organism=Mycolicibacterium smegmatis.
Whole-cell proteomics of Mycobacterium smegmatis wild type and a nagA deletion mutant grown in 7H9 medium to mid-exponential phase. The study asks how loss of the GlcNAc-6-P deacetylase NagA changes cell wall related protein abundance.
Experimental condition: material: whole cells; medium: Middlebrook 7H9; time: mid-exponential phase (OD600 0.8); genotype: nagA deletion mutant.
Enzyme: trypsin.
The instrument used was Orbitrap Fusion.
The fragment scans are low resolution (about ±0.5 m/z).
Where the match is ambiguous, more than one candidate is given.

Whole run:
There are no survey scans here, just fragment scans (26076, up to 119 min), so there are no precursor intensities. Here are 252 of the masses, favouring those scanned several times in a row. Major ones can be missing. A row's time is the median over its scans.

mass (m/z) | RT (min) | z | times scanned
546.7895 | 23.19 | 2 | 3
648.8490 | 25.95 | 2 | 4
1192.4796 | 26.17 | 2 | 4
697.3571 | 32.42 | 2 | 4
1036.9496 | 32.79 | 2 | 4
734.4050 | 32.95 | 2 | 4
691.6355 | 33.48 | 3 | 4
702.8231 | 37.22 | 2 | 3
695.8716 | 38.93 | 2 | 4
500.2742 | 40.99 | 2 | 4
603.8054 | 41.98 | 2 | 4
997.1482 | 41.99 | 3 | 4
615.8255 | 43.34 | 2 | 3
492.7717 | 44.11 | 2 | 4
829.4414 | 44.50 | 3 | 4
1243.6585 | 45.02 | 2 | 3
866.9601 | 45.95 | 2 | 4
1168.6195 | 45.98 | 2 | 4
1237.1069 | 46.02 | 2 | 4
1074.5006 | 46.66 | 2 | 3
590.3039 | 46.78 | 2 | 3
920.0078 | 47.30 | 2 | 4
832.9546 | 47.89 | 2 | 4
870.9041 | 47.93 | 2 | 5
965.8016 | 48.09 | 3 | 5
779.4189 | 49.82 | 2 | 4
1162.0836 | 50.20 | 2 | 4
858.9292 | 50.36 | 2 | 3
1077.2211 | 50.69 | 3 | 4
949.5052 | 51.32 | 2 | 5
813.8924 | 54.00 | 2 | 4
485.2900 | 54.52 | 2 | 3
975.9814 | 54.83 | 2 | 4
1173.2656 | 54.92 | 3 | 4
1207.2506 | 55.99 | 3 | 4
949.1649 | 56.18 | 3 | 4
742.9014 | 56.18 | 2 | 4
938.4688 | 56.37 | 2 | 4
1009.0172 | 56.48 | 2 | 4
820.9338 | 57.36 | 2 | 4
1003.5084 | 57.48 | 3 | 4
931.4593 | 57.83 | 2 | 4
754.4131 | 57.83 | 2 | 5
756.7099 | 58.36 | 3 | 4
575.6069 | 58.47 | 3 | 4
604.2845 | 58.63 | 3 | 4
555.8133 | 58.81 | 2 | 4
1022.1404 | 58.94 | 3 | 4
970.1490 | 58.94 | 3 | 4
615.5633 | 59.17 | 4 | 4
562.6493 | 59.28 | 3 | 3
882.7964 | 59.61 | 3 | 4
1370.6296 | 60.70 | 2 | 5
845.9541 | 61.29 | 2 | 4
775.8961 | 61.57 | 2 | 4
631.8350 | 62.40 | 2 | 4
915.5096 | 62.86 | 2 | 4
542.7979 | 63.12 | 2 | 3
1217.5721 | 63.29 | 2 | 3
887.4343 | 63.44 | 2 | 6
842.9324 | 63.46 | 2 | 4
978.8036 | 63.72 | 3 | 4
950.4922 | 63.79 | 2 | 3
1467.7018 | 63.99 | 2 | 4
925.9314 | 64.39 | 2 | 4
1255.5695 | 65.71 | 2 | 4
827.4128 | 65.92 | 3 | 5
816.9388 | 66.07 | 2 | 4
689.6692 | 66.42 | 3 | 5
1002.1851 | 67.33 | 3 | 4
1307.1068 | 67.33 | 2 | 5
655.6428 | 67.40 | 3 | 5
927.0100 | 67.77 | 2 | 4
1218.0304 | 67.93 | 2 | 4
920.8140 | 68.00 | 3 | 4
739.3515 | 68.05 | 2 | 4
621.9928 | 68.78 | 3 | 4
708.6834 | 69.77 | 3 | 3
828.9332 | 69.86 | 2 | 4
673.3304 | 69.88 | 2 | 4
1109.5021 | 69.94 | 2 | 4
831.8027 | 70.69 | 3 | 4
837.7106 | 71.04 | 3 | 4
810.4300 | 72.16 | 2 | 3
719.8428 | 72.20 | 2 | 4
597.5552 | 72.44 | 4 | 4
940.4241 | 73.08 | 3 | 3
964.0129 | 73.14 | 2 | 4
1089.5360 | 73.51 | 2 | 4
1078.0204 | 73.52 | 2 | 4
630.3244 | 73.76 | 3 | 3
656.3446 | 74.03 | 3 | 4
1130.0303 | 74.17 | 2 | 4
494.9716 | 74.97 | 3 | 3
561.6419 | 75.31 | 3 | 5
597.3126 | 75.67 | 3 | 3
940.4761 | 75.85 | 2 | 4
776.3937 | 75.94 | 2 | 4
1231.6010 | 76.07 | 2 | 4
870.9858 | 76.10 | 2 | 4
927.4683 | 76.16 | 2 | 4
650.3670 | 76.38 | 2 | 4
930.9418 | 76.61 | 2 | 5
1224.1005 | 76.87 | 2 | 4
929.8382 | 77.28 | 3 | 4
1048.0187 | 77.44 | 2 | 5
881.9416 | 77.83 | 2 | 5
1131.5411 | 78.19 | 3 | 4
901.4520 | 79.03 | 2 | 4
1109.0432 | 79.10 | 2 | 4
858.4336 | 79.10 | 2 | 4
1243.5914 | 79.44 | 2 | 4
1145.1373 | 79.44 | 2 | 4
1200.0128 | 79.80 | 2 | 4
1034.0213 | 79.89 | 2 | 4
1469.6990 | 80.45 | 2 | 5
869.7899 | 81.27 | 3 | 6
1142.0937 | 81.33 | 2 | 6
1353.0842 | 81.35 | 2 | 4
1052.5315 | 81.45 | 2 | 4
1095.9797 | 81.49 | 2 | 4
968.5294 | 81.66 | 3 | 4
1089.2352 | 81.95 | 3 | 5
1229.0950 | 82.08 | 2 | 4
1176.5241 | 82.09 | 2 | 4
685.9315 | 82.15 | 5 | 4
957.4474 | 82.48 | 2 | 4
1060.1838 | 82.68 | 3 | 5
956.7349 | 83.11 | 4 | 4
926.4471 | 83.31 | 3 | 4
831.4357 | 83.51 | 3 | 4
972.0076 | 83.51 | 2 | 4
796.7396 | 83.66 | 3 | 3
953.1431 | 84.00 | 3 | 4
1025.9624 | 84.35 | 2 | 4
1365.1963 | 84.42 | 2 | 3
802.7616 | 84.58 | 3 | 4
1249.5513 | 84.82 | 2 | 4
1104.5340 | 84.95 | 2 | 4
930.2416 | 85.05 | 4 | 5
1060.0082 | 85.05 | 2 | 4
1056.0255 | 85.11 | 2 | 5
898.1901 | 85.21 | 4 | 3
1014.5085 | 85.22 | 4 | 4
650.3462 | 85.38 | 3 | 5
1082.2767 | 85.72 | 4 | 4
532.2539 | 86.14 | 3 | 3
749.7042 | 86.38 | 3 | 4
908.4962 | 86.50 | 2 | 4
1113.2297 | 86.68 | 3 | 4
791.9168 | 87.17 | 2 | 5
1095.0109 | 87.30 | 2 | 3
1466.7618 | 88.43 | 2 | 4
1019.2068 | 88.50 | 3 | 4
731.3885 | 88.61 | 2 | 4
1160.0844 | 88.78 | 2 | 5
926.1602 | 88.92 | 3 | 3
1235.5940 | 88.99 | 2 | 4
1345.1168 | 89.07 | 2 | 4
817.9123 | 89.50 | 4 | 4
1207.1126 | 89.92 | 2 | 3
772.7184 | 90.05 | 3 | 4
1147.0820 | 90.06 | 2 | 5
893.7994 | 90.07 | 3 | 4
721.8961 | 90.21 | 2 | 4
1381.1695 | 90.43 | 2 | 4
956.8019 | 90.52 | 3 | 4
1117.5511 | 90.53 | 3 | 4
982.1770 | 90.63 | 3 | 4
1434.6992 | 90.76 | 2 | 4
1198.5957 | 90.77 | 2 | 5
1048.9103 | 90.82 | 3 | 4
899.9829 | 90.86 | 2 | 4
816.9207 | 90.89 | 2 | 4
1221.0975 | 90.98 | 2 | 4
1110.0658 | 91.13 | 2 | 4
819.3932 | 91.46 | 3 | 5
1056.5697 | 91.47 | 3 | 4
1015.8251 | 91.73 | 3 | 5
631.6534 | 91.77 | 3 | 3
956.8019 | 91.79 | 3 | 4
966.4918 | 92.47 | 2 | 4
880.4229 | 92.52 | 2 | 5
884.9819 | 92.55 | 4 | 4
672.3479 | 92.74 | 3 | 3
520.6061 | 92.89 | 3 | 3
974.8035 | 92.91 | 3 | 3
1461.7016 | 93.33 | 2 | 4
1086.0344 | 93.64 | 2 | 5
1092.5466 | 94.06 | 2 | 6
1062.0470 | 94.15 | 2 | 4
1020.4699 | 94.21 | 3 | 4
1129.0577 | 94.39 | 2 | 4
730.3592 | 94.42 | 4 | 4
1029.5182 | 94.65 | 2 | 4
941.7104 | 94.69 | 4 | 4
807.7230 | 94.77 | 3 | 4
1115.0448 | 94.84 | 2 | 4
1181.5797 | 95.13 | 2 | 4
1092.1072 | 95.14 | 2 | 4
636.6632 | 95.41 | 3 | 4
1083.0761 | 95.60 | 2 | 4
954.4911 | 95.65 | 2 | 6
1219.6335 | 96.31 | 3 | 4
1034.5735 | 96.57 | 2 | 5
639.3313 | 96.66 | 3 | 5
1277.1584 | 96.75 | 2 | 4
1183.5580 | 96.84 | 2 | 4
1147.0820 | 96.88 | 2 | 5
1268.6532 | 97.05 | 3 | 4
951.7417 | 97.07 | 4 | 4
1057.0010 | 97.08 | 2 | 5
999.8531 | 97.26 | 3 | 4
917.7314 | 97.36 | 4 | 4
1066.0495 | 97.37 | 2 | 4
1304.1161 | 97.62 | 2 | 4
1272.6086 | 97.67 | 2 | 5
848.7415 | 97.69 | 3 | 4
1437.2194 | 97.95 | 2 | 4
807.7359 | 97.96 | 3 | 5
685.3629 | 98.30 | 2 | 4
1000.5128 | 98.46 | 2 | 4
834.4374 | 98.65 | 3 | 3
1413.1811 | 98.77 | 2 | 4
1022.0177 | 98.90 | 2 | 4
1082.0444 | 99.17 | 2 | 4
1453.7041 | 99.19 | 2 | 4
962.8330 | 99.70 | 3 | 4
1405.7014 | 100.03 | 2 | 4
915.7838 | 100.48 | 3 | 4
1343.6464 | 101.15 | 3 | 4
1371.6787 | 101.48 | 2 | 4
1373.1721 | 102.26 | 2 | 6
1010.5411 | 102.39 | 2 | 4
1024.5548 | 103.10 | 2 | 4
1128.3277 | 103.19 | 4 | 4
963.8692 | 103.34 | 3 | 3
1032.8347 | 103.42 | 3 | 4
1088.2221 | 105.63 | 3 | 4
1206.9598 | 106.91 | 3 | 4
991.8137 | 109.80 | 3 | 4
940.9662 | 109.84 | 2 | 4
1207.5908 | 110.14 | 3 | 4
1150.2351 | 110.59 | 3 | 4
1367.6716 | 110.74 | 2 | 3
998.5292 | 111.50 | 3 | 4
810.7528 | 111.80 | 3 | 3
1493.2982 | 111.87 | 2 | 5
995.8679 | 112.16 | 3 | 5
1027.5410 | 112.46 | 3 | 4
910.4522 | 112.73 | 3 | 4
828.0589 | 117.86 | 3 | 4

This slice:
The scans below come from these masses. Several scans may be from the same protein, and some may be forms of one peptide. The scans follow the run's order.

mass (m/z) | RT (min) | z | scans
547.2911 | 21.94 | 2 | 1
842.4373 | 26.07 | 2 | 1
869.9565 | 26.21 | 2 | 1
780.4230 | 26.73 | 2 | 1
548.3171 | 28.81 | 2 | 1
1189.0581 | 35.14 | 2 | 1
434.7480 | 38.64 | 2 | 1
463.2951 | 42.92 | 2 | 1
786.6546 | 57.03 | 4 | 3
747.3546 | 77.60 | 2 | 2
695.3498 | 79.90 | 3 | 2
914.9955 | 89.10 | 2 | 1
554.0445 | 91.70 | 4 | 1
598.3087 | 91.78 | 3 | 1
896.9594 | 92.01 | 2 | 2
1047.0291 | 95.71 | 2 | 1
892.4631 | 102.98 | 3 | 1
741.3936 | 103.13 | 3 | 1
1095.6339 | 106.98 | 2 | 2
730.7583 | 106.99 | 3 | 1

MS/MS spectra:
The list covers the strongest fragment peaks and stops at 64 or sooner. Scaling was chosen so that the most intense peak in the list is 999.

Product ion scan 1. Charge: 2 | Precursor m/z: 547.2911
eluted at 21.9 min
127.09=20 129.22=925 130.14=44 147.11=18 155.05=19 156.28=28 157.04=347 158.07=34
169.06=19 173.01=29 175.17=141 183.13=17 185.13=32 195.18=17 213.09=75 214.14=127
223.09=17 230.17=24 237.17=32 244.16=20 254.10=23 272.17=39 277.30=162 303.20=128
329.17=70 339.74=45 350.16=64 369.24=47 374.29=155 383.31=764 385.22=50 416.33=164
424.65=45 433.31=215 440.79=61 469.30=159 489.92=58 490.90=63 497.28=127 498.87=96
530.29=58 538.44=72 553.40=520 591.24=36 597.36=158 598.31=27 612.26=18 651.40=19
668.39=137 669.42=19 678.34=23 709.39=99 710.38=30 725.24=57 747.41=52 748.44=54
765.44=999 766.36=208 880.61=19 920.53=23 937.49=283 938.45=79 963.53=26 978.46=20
Annotated peaks:
- 254.10: y2-H2O
- 272.17: y2
- 369.24: y3
- 385.22: b3
- 433.31: y7(2+)
- 490.90: y8(2+)
- 497.28: y4
- 538.44: p-H2O(2+)
- 597.36: b5
- 598.31: b5 isotope
- 709.39: y6
- 710.38: y6 isotope
- 725.24: b6
- 963.53: y8-NH3
Proposed sequence: LDRPDQPRP [strong]; RGDIYTAAAR [very weak]

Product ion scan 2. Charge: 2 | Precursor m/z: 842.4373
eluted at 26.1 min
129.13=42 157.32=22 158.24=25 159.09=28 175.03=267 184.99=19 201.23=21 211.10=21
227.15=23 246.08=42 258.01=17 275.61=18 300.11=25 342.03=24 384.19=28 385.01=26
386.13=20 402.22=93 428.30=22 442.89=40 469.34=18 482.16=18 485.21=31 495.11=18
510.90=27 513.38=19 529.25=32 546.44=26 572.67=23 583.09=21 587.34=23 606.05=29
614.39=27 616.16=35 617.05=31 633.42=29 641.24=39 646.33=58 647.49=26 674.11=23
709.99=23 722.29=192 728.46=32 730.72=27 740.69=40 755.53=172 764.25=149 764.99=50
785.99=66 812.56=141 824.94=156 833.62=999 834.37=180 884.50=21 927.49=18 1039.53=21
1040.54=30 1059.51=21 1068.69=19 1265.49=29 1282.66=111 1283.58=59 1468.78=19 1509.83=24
Annotated peaks:
- 129.13: a1
- 159.09: W immonium
- 175.03: y1
- 384.19: y3-H2O
- 402.22: y3
- 529.25: y10(2+)
- 616.16: y5
- 728.46: y6-NH3
- 764.25: y14(2+)
- 833.62: p-H2O(2+)
- 834.37: p-NH3(2+)
- 1039.53: y10-H2O
- 1265.49: b12-NH3
- 1282.66: b12
- 1283.58: b12 isotope
Proposed sequence: RVWANAGSPEVDARR [very strong]

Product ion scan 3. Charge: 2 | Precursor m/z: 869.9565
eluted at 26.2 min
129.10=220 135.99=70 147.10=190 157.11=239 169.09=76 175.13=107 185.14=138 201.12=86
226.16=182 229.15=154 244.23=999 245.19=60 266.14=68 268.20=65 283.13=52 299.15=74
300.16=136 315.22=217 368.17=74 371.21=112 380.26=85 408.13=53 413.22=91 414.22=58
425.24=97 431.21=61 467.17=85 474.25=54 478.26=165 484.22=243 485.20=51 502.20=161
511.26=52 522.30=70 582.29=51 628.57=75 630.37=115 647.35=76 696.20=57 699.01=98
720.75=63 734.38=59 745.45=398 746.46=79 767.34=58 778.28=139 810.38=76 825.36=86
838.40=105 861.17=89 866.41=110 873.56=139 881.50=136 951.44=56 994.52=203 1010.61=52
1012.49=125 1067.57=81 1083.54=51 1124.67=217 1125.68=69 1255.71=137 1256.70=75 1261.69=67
Annotated peaks:
- 129.10: y1-H2O
- 135.99: Y immonium
- 147.10: y1
- 157.11: a2
- 185.14: b2
- 226.16: y2-H2O
- 244.23: y2
- 299.15: b3
- 315.22: y3
- 413.22: b4
- 467.17: b5-NH3
- 478.26: y4
- 484.22: b5
- 485.20: b5 isotope
- 628.57: y12(2+)
- 630.37: y6-H2O
- 745.45: y7
- 746.46: y7 isotope
- 838.40: a9
- 861.17: p-H2O(2+)
- 866.41: b9
- 873.56: y8
- 994.52: b10
- 1010.61: y9
- 1067.57: y10
- 1124.67: y11
- 1125.68: y11 isotope
- 1255.71: y12
- 1256.70: y12 isotope
- 1261.69: b13
Proposed sequence: AINNAMGGHKPAVYAPK [very strong]

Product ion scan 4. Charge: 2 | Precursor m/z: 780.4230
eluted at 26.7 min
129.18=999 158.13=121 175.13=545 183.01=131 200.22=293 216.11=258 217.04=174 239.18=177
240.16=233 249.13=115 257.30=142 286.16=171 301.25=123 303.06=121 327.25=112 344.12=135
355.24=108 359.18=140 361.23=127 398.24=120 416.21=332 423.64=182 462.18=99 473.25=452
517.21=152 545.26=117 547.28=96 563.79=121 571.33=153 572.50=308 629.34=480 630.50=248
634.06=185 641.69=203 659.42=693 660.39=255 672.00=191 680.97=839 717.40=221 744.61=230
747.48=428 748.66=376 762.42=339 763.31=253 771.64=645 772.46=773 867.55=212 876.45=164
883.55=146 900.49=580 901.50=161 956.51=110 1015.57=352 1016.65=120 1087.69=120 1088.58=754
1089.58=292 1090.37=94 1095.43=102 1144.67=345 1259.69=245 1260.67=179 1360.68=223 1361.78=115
Annotated peaks:
- 158.13: y1-NH3
- 175.13: y1
- 200.22: b2
- 286.16: y2-NH3
- 301.25: b3
- 303.06: y2
- 398.24: b4-H2O or y3-H2O
- 416.21: b4 or y3
- 473.25: y4
- 517.21: a5
- 545.26: b5
- 572.50: y5
- 629.34: b12(2+)
- 659.42: y6
- 672.00: y12-H2O(2+)
- 680.97: y12(2+)
- 771.64: p-H2O(2+)
- 772.46: y7
- 883.55: y8-NH3 or b8-H2O
- 900.49: y8
- 901.50: b8
- 1015.57: y9
- 1016.65: y9 isotope
- 1087.69: b10
- 1144.67: y10
- 1259.69: y11
- 1260.67: y11 isotope
- 1360.68: y12
- 1361.78: y12 isotope
Proposed sequence: AKTDEDKLSVGLQR [very strong]

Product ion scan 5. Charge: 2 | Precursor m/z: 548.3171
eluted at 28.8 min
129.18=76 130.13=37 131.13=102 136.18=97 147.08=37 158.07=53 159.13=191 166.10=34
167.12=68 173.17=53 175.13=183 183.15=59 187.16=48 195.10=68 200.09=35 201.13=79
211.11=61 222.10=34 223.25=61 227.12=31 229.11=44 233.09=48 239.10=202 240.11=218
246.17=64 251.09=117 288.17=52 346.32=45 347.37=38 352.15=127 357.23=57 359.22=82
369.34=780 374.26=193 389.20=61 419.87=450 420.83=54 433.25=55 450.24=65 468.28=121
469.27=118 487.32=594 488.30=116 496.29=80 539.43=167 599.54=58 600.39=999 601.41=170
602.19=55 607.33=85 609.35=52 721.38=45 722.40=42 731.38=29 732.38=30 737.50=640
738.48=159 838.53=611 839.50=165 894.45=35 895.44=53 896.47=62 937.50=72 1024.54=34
Annotated peaks:
- 131.13: a2
- 158.07: y1-NH3
- 159.13: b2
- 175.13: y1
- 229.11: y2-NH3
- 240.11: b3-H2O
- 246.17: y2
- 357.23: y3-NH3
- 359.22: b4
- 369.34: y6(2+)
- 374.26: y3
- 419.87: y7(2+)
- 468.28: a5
- 487.32: y4
- 488.30: y4 isotope
- 496.29: b5
- 539.43: p-H2O(2+)
- 600.39: y5
- 601.41: y5 isotope
- 609.35: b6
- 737.50: y6
- 738.48: y6 isotope
- 838.53: y7
- 839.50: y7 isotope
- 937.50: y8
- 1024.54: y9
Proposed sequence: ASVTHLIQAR [very strong]

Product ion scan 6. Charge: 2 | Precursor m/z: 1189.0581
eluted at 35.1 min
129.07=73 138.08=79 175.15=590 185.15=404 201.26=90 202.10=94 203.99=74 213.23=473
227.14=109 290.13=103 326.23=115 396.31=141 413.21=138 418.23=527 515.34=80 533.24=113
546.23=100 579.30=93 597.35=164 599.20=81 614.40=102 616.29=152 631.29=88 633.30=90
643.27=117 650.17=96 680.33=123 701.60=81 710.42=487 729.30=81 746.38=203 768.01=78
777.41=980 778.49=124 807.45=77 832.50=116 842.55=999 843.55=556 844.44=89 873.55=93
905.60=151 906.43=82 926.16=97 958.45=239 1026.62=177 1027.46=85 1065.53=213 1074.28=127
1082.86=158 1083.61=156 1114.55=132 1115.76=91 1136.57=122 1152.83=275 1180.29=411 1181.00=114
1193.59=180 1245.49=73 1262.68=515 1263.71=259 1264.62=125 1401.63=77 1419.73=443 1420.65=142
Annotated peaks:
- 175.15: y1
- 185.15: a2
- 213.23: b2
- 290.13: y2
- 326.23: b3
- 396.31: b4-NH3
- 413.21: b4
- 418.23: y3
- 515.34: y4-H2O
- 533.24: y4
- 597.35: b6-NH3
- 614.40: b6
- 680.33: y5
- 710.42: b7-H2O or y12(2+)
- 768.01: y13(2+)
- 777.41: y6
- 778.49: y6 isotope
- 873.55: y15-H2O(2+)
- 905.60: y7
- 906.43: y7 isotope
- 926.16: y16(2+)
- 958.45: b9
- 1026.62: y18(2+)
- 1065.53: y8
- 1136.57: y9
- 1180.29: p-H2O(2+)
- 1193.59: y10
- 1401.63: y12-H2O
- 1419.73: y12
- 1420.65: y12 isotope
Proposed sequence: IVLSNSNDDPEGAC[Carbamidomethyl]KPFDKDR [very strong]

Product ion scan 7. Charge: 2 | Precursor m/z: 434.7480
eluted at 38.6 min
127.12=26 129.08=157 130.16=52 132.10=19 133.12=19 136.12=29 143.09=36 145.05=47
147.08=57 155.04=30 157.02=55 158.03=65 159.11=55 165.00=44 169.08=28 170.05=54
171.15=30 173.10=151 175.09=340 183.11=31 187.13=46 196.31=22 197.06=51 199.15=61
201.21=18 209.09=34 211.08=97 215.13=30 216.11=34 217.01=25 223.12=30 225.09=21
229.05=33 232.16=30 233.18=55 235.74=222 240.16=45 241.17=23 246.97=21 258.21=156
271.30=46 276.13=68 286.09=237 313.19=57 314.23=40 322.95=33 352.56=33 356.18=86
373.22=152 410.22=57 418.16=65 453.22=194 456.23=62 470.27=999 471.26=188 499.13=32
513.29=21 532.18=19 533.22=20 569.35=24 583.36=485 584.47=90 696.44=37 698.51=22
Annotated peaks:
- 145.05: a2
- 155.04: b2-H2O
- 173.10: b2
- 175.09: y1
- 235.74: y4(2+)
- 258.21: a3 or y2-H2O
- 276.13: y2
- 286.09: b3
- 356.18: y3-NH3
- 373.22: y3
- 453.22: y4-NH3
- 470.27: y4
- 471.26: y4 isotope
- 583.36: y5
- 584.47: y5 isotope
- 696.44: y6
Proposed sequence: DGIIPPTR [very strong]

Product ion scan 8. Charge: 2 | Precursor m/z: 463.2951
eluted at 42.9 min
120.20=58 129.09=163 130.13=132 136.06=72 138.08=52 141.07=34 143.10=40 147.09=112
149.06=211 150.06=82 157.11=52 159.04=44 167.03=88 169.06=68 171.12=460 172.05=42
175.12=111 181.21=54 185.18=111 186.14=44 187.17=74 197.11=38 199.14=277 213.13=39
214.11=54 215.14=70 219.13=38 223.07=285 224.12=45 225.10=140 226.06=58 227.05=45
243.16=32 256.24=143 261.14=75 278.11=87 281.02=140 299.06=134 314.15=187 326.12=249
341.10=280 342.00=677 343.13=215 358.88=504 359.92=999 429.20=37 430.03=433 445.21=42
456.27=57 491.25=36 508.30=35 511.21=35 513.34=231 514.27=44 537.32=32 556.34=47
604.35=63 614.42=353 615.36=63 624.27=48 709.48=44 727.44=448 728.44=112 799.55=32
Annotated peaks:
- 157.11: y1-H2O
- 171.12: a2
- 175.12: y1
- 181.21: b2-H2O
- 199.14: b2
- 326.12: y3-NH3
- 456.27: y4
- 513.34: y5
- 514.27: y5 isotope
- 614.42: y6
- 615.36: y6 isotope
- 709.48: y7-H2O
- 727.44: y7
- 728.44: y7 isotope
Proposed sequence: VVLTGIPAR [very strong]

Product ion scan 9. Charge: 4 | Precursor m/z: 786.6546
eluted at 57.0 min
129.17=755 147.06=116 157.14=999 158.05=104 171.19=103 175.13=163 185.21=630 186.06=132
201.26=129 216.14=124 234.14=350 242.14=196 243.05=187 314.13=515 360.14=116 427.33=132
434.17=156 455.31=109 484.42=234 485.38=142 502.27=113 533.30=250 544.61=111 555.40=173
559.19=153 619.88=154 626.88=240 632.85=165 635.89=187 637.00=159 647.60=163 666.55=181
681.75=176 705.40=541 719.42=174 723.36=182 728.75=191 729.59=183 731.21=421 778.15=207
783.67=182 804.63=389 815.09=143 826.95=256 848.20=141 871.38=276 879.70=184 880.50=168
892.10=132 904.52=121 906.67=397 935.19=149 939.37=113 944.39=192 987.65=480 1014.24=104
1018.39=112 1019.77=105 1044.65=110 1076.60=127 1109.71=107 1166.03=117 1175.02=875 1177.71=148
Annotated peaks:
- 129.17: y1-H2O
- 147.06: y1
- 157.14: a2
- 185.21: b2
- 216.14: y2-H2O
- 234.14: y2
- 314.13: b3
- 427.33: b4
- 434.17: y4
- 533.30: y5
- 555.40: b6 or b11(2+)
- 705.40: y7
- 783.67: y23(3+)
- 804.63: y8
- 906.67: y27(3+)
- 987.65: y29(3+)
- 1076.60: y11
- 1109.71: b11
- 1175.02: y23(2+)
- 1177.71: y12
Proposed sequence: AIELAGLKPTDIDHVNAHATGTNVGDVAESK [very strong]

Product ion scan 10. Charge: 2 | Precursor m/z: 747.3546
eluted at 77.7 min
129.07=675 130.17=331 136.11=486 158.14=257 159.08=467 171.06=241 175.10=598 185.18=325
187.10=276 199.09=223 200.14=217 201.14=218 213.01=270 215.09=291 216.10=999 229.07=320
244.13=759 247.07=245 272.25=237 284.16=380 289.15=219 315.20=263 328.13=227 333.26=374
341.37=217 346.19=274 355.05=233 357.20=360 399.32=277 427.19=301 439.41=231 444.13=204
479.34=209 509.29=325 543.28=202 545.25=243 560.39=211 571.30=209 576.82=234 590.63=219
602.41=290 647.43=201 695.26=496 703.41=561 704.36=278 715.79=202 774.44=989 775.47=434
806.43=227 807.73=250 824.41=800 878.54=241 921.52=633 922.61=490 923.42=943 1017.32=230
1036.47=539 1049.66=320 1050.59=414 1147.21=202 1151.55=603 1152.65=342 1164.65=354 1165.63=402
Annotated peaks:
- 136.11: Y immonium
- 158.14: y1-NH3
- 159.08: W immonium
- 175.10: y1
- 216.10: a3
- 244.13: b3
- 289.15: y2
- 315.20: a4
- 328.13: y3-H2O
- 346.19: y3
- 509.29: y4
- 543.28: a6
- 571.30: b6
- 695.26: y5
- 806.43: y6-H2O
- 824.41: y6
- 923.42: y7
- 1036.47: y8
- 1151.55: y9
- 1152.65: y9 isotope
Proposed sequence: GGEVDLVEWYGNR [very strong]

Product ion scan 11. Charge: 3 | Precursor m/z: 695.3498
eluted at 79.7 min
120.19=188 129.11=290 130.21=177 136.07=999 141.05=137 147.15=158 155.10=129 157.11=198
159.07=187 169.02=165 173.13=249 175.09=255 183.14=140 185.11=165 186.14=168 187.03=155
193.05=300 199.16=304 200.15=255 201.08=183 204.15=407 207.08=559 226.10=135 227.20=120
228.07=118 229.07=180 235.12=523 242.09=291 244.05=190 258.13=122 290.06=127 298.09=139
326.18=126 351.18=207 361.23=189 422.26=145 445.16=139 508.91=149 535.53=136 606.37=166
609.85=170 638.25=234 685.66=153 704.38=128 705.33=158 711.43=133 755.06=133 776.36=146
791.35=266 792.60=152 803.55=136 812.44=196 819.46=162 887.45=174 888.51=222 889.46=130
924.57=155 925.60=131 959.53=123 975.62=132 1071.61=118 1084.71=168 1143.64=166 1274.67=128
Annotated peaks:
- 120.19: F immonium
- 129.11: y1-H2O
- 136.07: Y immonium
- 147.15: y1
- 186.14: y2-H2O
- 204.15: y2
- 207.08: a2
- 235.12: b2
- 351.18: y3
- 422.26: y4
- 445.16: b4-NH3
- 606.37: y6
- 638.25: y13(2+)
- 705.33: y7
- 711.43: y14(2+)
- 755.06: y15(2+)
- 819.46: y8
- 1071.61: b10
- 1274.67: y13
Proposed sequence: YAINNSFGFGGHNVALAFGK [very strong]

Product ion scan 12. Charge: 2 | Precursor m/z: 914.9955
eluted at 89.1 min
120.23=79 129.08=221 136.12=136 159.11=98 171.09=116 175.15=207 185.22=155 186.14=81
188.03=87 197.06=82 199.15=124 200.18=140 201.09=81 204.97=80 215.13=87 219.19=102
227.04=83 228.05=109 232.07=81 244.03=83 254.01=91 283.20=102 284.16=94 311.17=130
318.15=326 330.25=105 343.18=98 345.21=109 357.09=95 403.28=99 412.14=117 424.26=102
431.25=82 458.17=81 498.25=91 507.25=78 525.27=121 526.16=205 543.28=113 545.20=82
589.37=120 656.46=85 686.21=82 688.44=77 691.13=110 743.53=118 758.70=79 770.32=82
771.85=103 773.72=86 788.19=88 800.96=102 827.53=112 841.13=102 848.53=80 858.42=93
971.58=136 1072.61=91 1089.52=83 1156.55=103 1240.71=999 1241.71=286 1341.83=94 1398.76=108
Annotated peaks:
- 171.09: b2
- 175.15: y1
- 318.15: b3
- 345.21: y3
- 403.28: a4
- 431.25: b4
- 545.20: y5
- 589.37: b6
- 743.53: y7
- 858.42: b9 or y8
- 971.58: y9 or b10
- 1072.61: y10
- 1240.71: y12
- 1241.71: y12 isotope
- 1341.83: y13
- 1398.76: y14
Proposed sequence: IGM[Oxidation]LGTPATIDVVAEGLR [very strong]

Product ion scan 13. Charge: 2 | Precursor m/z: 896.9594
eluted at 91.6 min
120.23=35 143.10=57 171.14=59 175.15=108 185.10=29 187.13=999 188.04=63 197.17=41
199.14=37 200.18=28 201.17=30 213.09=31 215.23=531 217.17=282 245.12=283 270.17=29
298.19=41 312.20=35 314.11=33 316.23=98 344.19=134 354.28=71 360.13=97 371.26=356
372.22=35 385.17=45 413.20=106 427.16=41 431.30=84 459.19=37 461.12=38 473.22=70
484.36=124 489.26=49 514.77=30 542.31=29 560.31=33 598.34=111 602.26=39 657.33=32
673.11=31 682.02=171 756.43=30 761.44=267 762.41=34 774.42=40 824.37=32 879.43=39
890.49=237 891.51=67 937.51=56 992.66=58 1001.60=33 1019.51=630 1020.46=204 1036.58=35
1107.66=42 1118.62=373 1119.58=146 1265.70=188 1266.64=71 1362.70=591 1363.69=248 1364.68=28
Annotated peaks:
- 120.23: F immonium
- 175.15: y1
- 187.13: a2
- 197.17: b2-H2O
- 215.23: b2
- 298.19: b3-H2O
- 316.23: b3
- 354.28: y3-NH3
- 371.26: y3
- 372.22: y3 isotope
- 413.20: b4-H2O
- 431.30: b4
- 484.36: y4
- 598.34: y5
- 657.33: b6-H2O
- 682.02: y11(2+)
- 756.43: b7-H2O
- 761.44: y6
- 762.41: y6 isotope
- 774.42: b7
- 890.49: y7
- 891.51: y7 isotope
- 1001.60: y8-H2O
- 1019.51: y8
- 1020.46: y8 isotope
- 1118.62: y9
- 1119.58: y9 isotope
- 1265.70: y10
- 1266.64: y10 isotope
- 1362.70: y11
- 1363.69: y11 isotope
Proposed sequence: TLTDPFVEEYNLPVR [very strong]

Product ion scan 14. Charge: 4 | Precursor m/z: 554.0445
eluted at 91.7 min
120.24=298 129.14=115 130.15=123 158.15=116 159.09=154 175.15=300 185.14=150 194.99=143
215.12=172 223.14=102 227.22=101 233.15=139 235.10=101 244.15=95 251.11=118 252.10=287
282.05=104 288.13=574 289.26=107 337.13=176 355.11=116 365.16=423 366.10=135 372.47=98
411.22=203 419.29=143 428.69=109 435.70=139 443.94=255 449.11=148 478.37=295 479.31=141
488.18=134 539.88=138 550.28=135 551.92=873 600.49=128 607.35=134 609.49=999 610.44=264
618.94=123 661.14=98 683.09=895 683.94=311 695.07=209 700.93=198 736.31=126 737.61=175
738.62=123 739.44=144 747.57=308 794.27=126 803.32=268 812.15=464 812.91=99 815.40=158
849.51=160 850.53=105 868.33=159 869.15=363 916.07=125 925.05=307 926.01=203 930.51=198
Annotated peaks:
- 120.24: F immonium
- 175.15: y1
- 288.13: y2
- 365.16: b4
- 366.10: b4 isotope
- 443.94: y7(2+)
- 478.37: b5
- 551.92: y9(2+)
- 609.49: y10(2+)
- 683.09: y11(2+)
- 747.57: y12(2+)
- 812.15: y13(2+)
- 849.51: b8 or b15(2+)
- 925.05: y15(2+)
Proposed sequence: IGGHLLEEFDSELTRVELR [very strong]

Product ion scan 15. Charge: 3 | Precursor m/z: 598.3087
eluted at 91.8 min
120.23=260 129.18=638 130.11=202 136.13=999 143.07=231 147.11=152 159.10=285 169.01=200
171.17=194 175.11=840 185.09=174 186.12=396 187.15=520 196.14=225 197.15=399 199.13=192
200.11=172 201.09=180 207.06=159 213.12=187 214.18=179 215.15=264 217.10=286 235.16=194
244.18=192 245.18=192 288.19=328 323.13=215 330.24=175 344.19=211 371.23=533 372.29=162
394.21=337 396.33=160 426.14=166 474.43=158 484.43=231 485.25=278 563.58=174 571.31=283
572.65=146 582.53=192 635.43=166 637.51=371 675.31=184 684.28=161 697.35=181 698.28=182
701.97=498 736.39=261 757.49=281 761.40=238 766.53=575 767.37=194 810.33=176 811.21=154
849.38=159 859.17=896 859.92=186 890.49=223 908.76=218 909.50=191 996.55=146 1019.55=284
The same neutral mass as scan 13, in a different charge state and at about the same time. Recurring here: that scan's b2, y1, y3, y4, y6, y7 and y8.
Annotated peaks:
- 120.23: F immonium
- 136.13: Y immonium
- 175.11: y1
- 186.12: y3(2+)
- 187.15: a2
- 197.15: b2-H2O
- 215.15: b2
- 288.19: a3
- 371.23: y3
- 372.29: y3 isotope
- 484.43: y4
- 675.31: b6
- 761.40: y6
- 890.49: y7
- 1019.55: y8
Proposed sequence: TLTDPFVEEYNLPVR [very strong]

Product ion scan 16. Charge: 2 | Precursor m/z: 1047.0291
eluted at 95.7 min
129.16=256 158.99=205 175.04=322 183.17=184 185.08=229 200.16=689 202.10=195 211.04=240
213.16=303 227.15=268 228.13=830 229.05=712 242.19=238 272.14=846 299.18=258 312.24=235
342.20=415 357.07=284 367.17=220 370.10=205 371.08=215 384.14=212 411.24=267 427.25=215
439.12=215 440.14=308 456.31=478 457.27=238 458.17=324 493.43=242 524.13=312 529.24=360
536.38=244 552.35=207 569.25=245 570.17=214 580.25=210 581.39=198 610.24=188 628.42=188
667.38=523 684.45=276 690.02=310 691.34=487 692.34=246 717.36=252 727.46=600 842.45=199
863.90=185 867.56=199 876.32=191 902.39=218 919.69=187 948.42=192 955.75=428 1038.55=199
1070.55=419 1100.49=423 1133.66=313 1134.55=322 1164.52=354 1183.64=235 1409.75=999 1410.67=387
Annotated peaks:
- 175.04: y1
- 200.16: a2
- 211.04: b2-NH3
- 228.13: b2
- 272.14: y2
- 342.20: b3
- 384.14: y3-NH3
- 439.12: b4-NH3
- 456.31: b4
- 458.17: y4
- 529.24: y5
- 552.35: b5-NH3
- 569.25: b5
- 610.24: y6-H2O
- 628.42: y6
- 667.38: b6-NH3
- 684.45: b6
- 727.46: y7
- 842.45: y8
- 867.56: y16-H2O(2+)
- 1070.55: y10
- 1183.64: y11
- 1409.75: y13
- 1410.67: y13 isotope
Proposed sequence: NLNNLDPEIDLDVVAGEPR [very strong]

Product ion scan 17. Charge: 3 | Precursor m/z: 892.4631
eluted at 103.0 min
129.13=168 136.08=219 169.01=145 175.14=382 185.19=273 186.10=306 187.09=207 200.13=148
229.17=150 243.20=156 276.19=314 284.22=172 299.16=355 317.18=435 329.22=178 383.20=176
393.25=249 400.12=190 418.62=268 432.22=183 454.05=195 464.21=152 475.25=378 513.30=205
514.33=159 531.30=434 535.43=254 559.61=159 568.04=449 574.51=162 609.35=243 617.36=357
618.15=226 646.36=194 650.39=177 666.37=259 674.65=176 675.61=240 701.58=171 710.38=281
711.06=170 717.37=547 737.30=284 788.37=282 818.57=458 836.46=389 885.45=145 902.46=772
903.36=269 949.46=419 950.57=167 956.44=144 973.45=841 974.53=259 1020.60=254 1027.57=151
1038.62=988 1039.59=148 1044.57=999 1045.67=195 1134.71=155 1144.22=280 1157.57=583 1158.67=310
Annotated peaks:
- 175.14: y1
- 185.19: b2
- 229.17: y2-NH3
- 299.16: y3-H2O
- 317.18: y3
- 393.25: b4
- 432.22: y4
- 464.21: b5
- 475.25: b10(2+)
- 513.30: y5-H2O
- 531.30: y5
- 535.43: b6
- 568.04: b12(2+)
- 617.36: b13(2+)
- 646.36: y6
- 650.39: b7
- 701.58: b15-H2O(2+)
- 710.38: b15(2+)
- 717.37: y7
- 737.30: b8
- 788.37: y8
- 836.46: b9
- 885.45: y9-NH3
- 902.46: y9
- 903.36: y9 isotope
- 949.46: b10
- 950.57: b10 isotope
- 956.44: y10-NH3
- 973.45: y10
- 974.53: y10 isotope
- 1020.60: b11
- 1044.57: y11
- 1045.67: y11 isotope
- 1134.71: b12
- 1157.57: y12
- 1158.67: y12 isotope
Proposed sequence: ALHAAADSVLANVDAVLAANAADVDAAR [very strong]

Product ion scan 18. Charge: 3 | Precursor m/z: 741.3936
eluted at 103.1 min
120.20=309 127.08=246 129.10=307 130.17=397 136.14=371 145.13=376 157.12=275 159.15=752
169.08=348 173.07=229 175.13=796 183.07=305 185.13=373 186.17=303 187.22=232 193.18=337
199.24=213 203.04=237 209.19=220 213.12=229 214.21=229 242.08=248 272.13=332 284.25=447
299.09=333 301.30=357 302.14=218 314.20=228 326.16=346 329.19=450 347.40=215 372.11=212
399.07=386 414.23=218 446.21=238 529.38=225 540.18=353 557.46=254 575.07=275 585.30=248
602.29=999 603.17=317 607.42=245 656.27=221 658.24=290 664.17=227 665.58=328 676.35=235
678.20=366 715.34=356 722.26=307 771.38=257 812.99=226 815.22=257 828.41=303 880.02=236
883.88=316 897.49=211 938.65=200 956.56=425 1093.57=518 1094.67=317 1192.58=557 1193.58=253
Annotated peaks:
- 157.12: y1-H2O
- 159.15: b2
- 175.13: y1
- 272.13: b3
- 585.30: y5-NH3
- 602.29: y5
- 603.17: y5 isotope
- 658.24: b7
- 678.20: y12(2+)
- 715.34: y6
- 771.38: b8
- 828.41: y7
- 956.56: y8
Proposed sequence: SALAEEGLPLDAVQLLPSQDR [very strong]

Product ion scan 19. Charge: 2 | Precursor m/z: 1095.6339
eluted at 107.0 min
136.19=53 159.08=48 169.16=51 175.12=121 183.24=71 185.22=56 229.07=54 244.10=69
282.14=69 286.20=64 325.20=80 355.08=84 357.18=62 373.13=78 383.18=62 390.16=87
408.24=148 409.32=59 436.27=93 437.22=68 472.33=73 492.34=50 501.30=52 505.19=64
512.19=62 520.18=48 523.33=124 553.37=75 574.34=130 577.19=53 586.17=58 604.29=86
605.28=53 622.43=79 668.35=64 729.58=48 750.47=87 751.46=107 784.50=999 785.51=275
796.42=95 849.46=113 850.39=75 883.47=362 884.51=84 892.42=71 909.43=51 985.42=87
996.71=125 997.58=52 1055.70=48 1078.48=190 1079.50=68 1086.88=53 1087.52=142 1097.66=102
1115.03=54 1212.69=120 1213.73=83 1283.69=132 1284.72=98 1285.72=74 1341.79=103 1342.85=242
Annotated peaks:
- 175.12: y1
- 282.14: b4-NH3
- 408.24: a5
- 436.27: b5
- 472.33: y4
- 505.19: b6-H2O
- 523.33: b6
- 553.37: y5-H2O
- 604.29: b7-H2O
- 622.43: b7
- 750.47: b9
- 784.50: y16(2+)
- 785.51: y7
- 849.46: b10
- 850.39: b10 isotope
- 1097.66: y10-NH3
- 1213.73: y11
- 1341.79: y13
Proposed sequence: GALGHSVGAVGAVESILTVLALR [very strong]

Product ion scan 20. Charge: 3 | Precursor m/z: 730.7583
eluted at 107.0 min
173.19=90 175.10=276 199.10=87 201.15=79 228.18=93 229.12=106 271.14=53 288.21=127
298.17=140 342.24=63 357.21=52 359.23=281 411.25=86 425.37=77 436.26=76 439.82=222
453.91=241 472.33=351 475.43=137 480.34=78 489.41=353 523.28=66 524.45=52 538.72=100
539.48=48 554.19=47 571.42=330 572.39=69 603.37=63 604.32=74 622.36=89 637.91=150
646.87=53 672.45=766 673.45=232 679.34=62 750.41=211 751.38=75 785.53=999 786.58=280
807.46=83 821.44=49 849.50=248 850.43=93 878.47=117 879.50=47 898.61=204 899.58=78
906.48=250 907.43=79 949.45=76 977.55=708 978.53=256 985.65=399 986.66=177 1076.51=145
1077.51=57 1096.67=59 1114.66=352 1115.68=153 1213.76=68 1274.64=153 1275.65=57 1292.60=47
The same neutral mass as scan 19, at another charge and at about the same time. Shared peaks include that scan's b6, b7, b9, b10, y1, y4, y7 and y11.
Annotated peaks:
- 175.10: y1
- 288.21: y2
- 342.24: y3-NH3
- 359.23: y3
- 425.37: b10(2+)
- 436.26: b5
- 453.91: b11(2+)
- 472.33: y4
- 480.34: b12-H2O(2+)
- 489.41: b12(2+)
- 523.28: b6
- 538.72: b13(2+)
- 571.42: y5
- 572.39: y5 isotope
- 603.37: b14(2+)
- 604.32: b7-H2O
- 622.36: b7
- 637.91: b15-H2O(2+)
- 646.87: b15(2+)
- 672.45: y6
- 673.45: y6 isotope
- 679.34: b8
- 750.41: b9
- 751.38: b9 isotope
- 785.53: y7
- 786.58: y7 isotope
- 821.44: a10
- 849.50: b10
- 850.43: b10 isotope
- 878.47: y18(2+) or a11
- 898.61: y8
- 899.58: y8 isotope
- 906.48: b11
- 907.43: b11 isotope
- 977.55: b12
- 978.53: b12 isotope
- 985.65: y9
- 986.66: y9 isotope
- 1076.51: b13
- 1077.51: b13 isotope
- 1096.67: y10-H2O
- 1114.66: y10
- 1115.68: y10 isotope
- 1213.76: y11
- 1274.64: b15-H2O
- 1275.65: b15-H2O isotope
- 1292.60: b15
Proposed sequence: GALGHSVGAVGAVESILTVLALR [very strong]

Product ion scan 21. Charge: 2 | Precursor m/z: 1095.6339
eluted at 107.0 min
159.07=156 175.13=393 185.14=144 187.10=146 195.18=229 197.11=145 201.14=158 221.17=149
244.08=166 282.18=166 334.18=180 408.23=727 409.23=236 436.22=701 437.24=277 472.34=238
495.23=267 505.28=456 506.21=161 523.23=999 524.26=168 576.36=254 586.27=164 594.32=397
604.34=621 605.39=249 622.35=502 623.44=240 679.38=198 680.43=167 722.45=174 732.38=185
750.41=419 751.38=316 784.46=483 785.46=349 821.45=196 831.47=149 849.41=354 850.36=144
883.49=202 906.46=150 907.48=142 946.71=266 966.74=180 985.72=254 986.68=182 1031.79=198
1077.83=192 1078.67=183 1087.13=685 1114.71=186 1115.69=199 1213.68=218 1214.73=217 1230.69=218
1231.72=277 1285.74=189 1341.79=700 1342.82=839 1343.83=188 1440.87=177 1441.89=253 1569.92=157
Same precursor as scan 19 and at about the same time. Shared peaks include that scan's b6, b7, b9, b10, y1, y4, y11 and y13.
Annotated peaks:
- 175.13: y1
- 282.18: b4-NH3
- 408.23: a5
- 436.22: b5
- 437.24: b5 isotope
- 472.34: y4
- 495.23: a6
- 505.28: b6-H2O
- 506.21: b6-H2O isotope
- 523.23: b6
- 524.26: b6 isotope
- 594.32: a7 or b14-H2O(2+)
- 604.34: b7-H2O
- 605.39: b7-H2O isotope
- 622.35: b7
- 623.44: b7 isotope
- 679.38: b8
- 722.45: a9
- 732.38: b9-H2O
- 750.41: b9
- 821.45: a10
- 831.47: b10-H2O
- 849.41: b10
- 850.36: b10 isotope
- 906.46: b11
- 946.71: y19(2+)
- 985.72: y9
- 986.68: y9 isotope
- 1031.79: y21(2+)
- 1114.71: y10
- 1213.68: y11
- 1341.79: y13
- 1440.87: y14
Proposed sequence: GALGHSVGAVGAVESILTVLALR [very strong]

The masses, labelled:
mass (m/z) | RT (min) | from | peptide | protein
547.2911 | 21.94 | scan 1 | LDRPDQPRP | -
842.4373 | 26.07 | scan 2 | RVWANAGSPEVDARR | 3-oxoacyl-[acyl-carrier-protein] synthase 2 (A0R0B5)
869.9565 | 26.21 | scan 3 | AINNAMGGHKPAVYAPK | 3-oxoacyl-[acyl-carrier-protein] synthase 2 (A0R0B5)
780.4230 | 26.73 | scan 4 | AKTDEDKLSVGLQR | Elongation factor G-like protein (A0R6G0)
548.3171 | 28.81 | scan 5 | ASVTHLIQAR | proA
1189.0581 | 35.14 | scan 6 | IVLSNSNDDPEGAC[Carbamidomethyl]KPFDKDR | 3-oxoacyl-[acyl-carrier-protein] synthase 2 (A0R0B5)
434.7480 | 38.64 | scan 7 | DGIIPPTR | 3-oxoacyl-[acyl-carrier-protein] synthase 2 (A0R0B5)
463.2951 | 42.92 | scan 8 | VVLTGIPAR | Uncharacterized protein (I7G066)
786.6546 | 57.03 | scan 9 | AIELAGLKPTDIDHVNAHATGTNVGDVAESK | 3-oxoacyl-[acyl-carrier-protein] synthase 2 (A0R0B5)
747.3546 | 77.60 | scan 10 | GGEVDLVEWYGNR | GH16 domain-containing protein (I7F688)
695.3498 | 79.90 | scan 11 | YAINNSFGFGGHNVALAFGK | 3-oxoacyl-[acyl-carrier-protein] synthase 2 (A0R0B5)
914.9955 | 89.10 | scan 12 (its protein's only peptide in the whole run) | IGM[Oxidation]LGTPATIDVVAEGLR | pyridoxal kinase (A0QPP0) (rests on one peptide)
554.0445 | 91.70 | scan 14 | IGGHLLEEFDSELTRVELR | 3-oxoacyl-[acyl-carrier-protein] synthase 2 (A0R0B5)
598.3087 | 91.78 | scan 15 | TLTDPFVEEYNLPVR | 3-oxoacyl-[acyl-carrier-protein] synthase 2 (A0R0B5)
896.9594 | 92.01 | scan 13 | TLTDPFVEEYNLPVR | 3-oxoacyl-[acyl-carrier-protein] synthase 2 (A0R0B5)
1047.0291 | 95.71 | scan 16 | NLNNLDPEIDLDVVAGEPR | 3-oxoacyl-[acyl-carrier-protein] synthase 2 (A0R0B5)
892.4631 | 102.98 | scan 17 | ALHAAADSVLANVDAVLAANAADVDAAR | proA
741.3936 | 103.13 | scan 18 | SALAEEGLPLDAVQLLPSQDR | proA
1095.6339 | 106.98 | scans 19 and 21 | GALGHSVGAVGAVESILTVLALR | 3-oxoacyl-[acyl-carrier-protein] synthase 2 (A0R0B5)
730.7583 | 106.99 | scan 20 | GALGHSVGAVGAVESILTVLALR | 3-oxoacyl-[acyl-carrier-protein] synthase 2 (A0R0B5)

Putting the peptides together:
- Scans 2, 3, 6, 7, 9, 11, 13, 14, 15, 16, 19, 20 and 21: 10 peptides of 3-oxoacyl-[acyl-carrier-protein] synthase 2 (MSMEG_4328, A0R0B5). These scans cover residues 44-77, 92-106, 214-234, 294-391 and 397-416 of its 417 residues.
- Scans 5, 17 and 18: 3 peptides of Gamma-glutamyl phosphate reductase (proA, A0R115). These scans cover residues 49-76 and 183-213 of its 424 residues.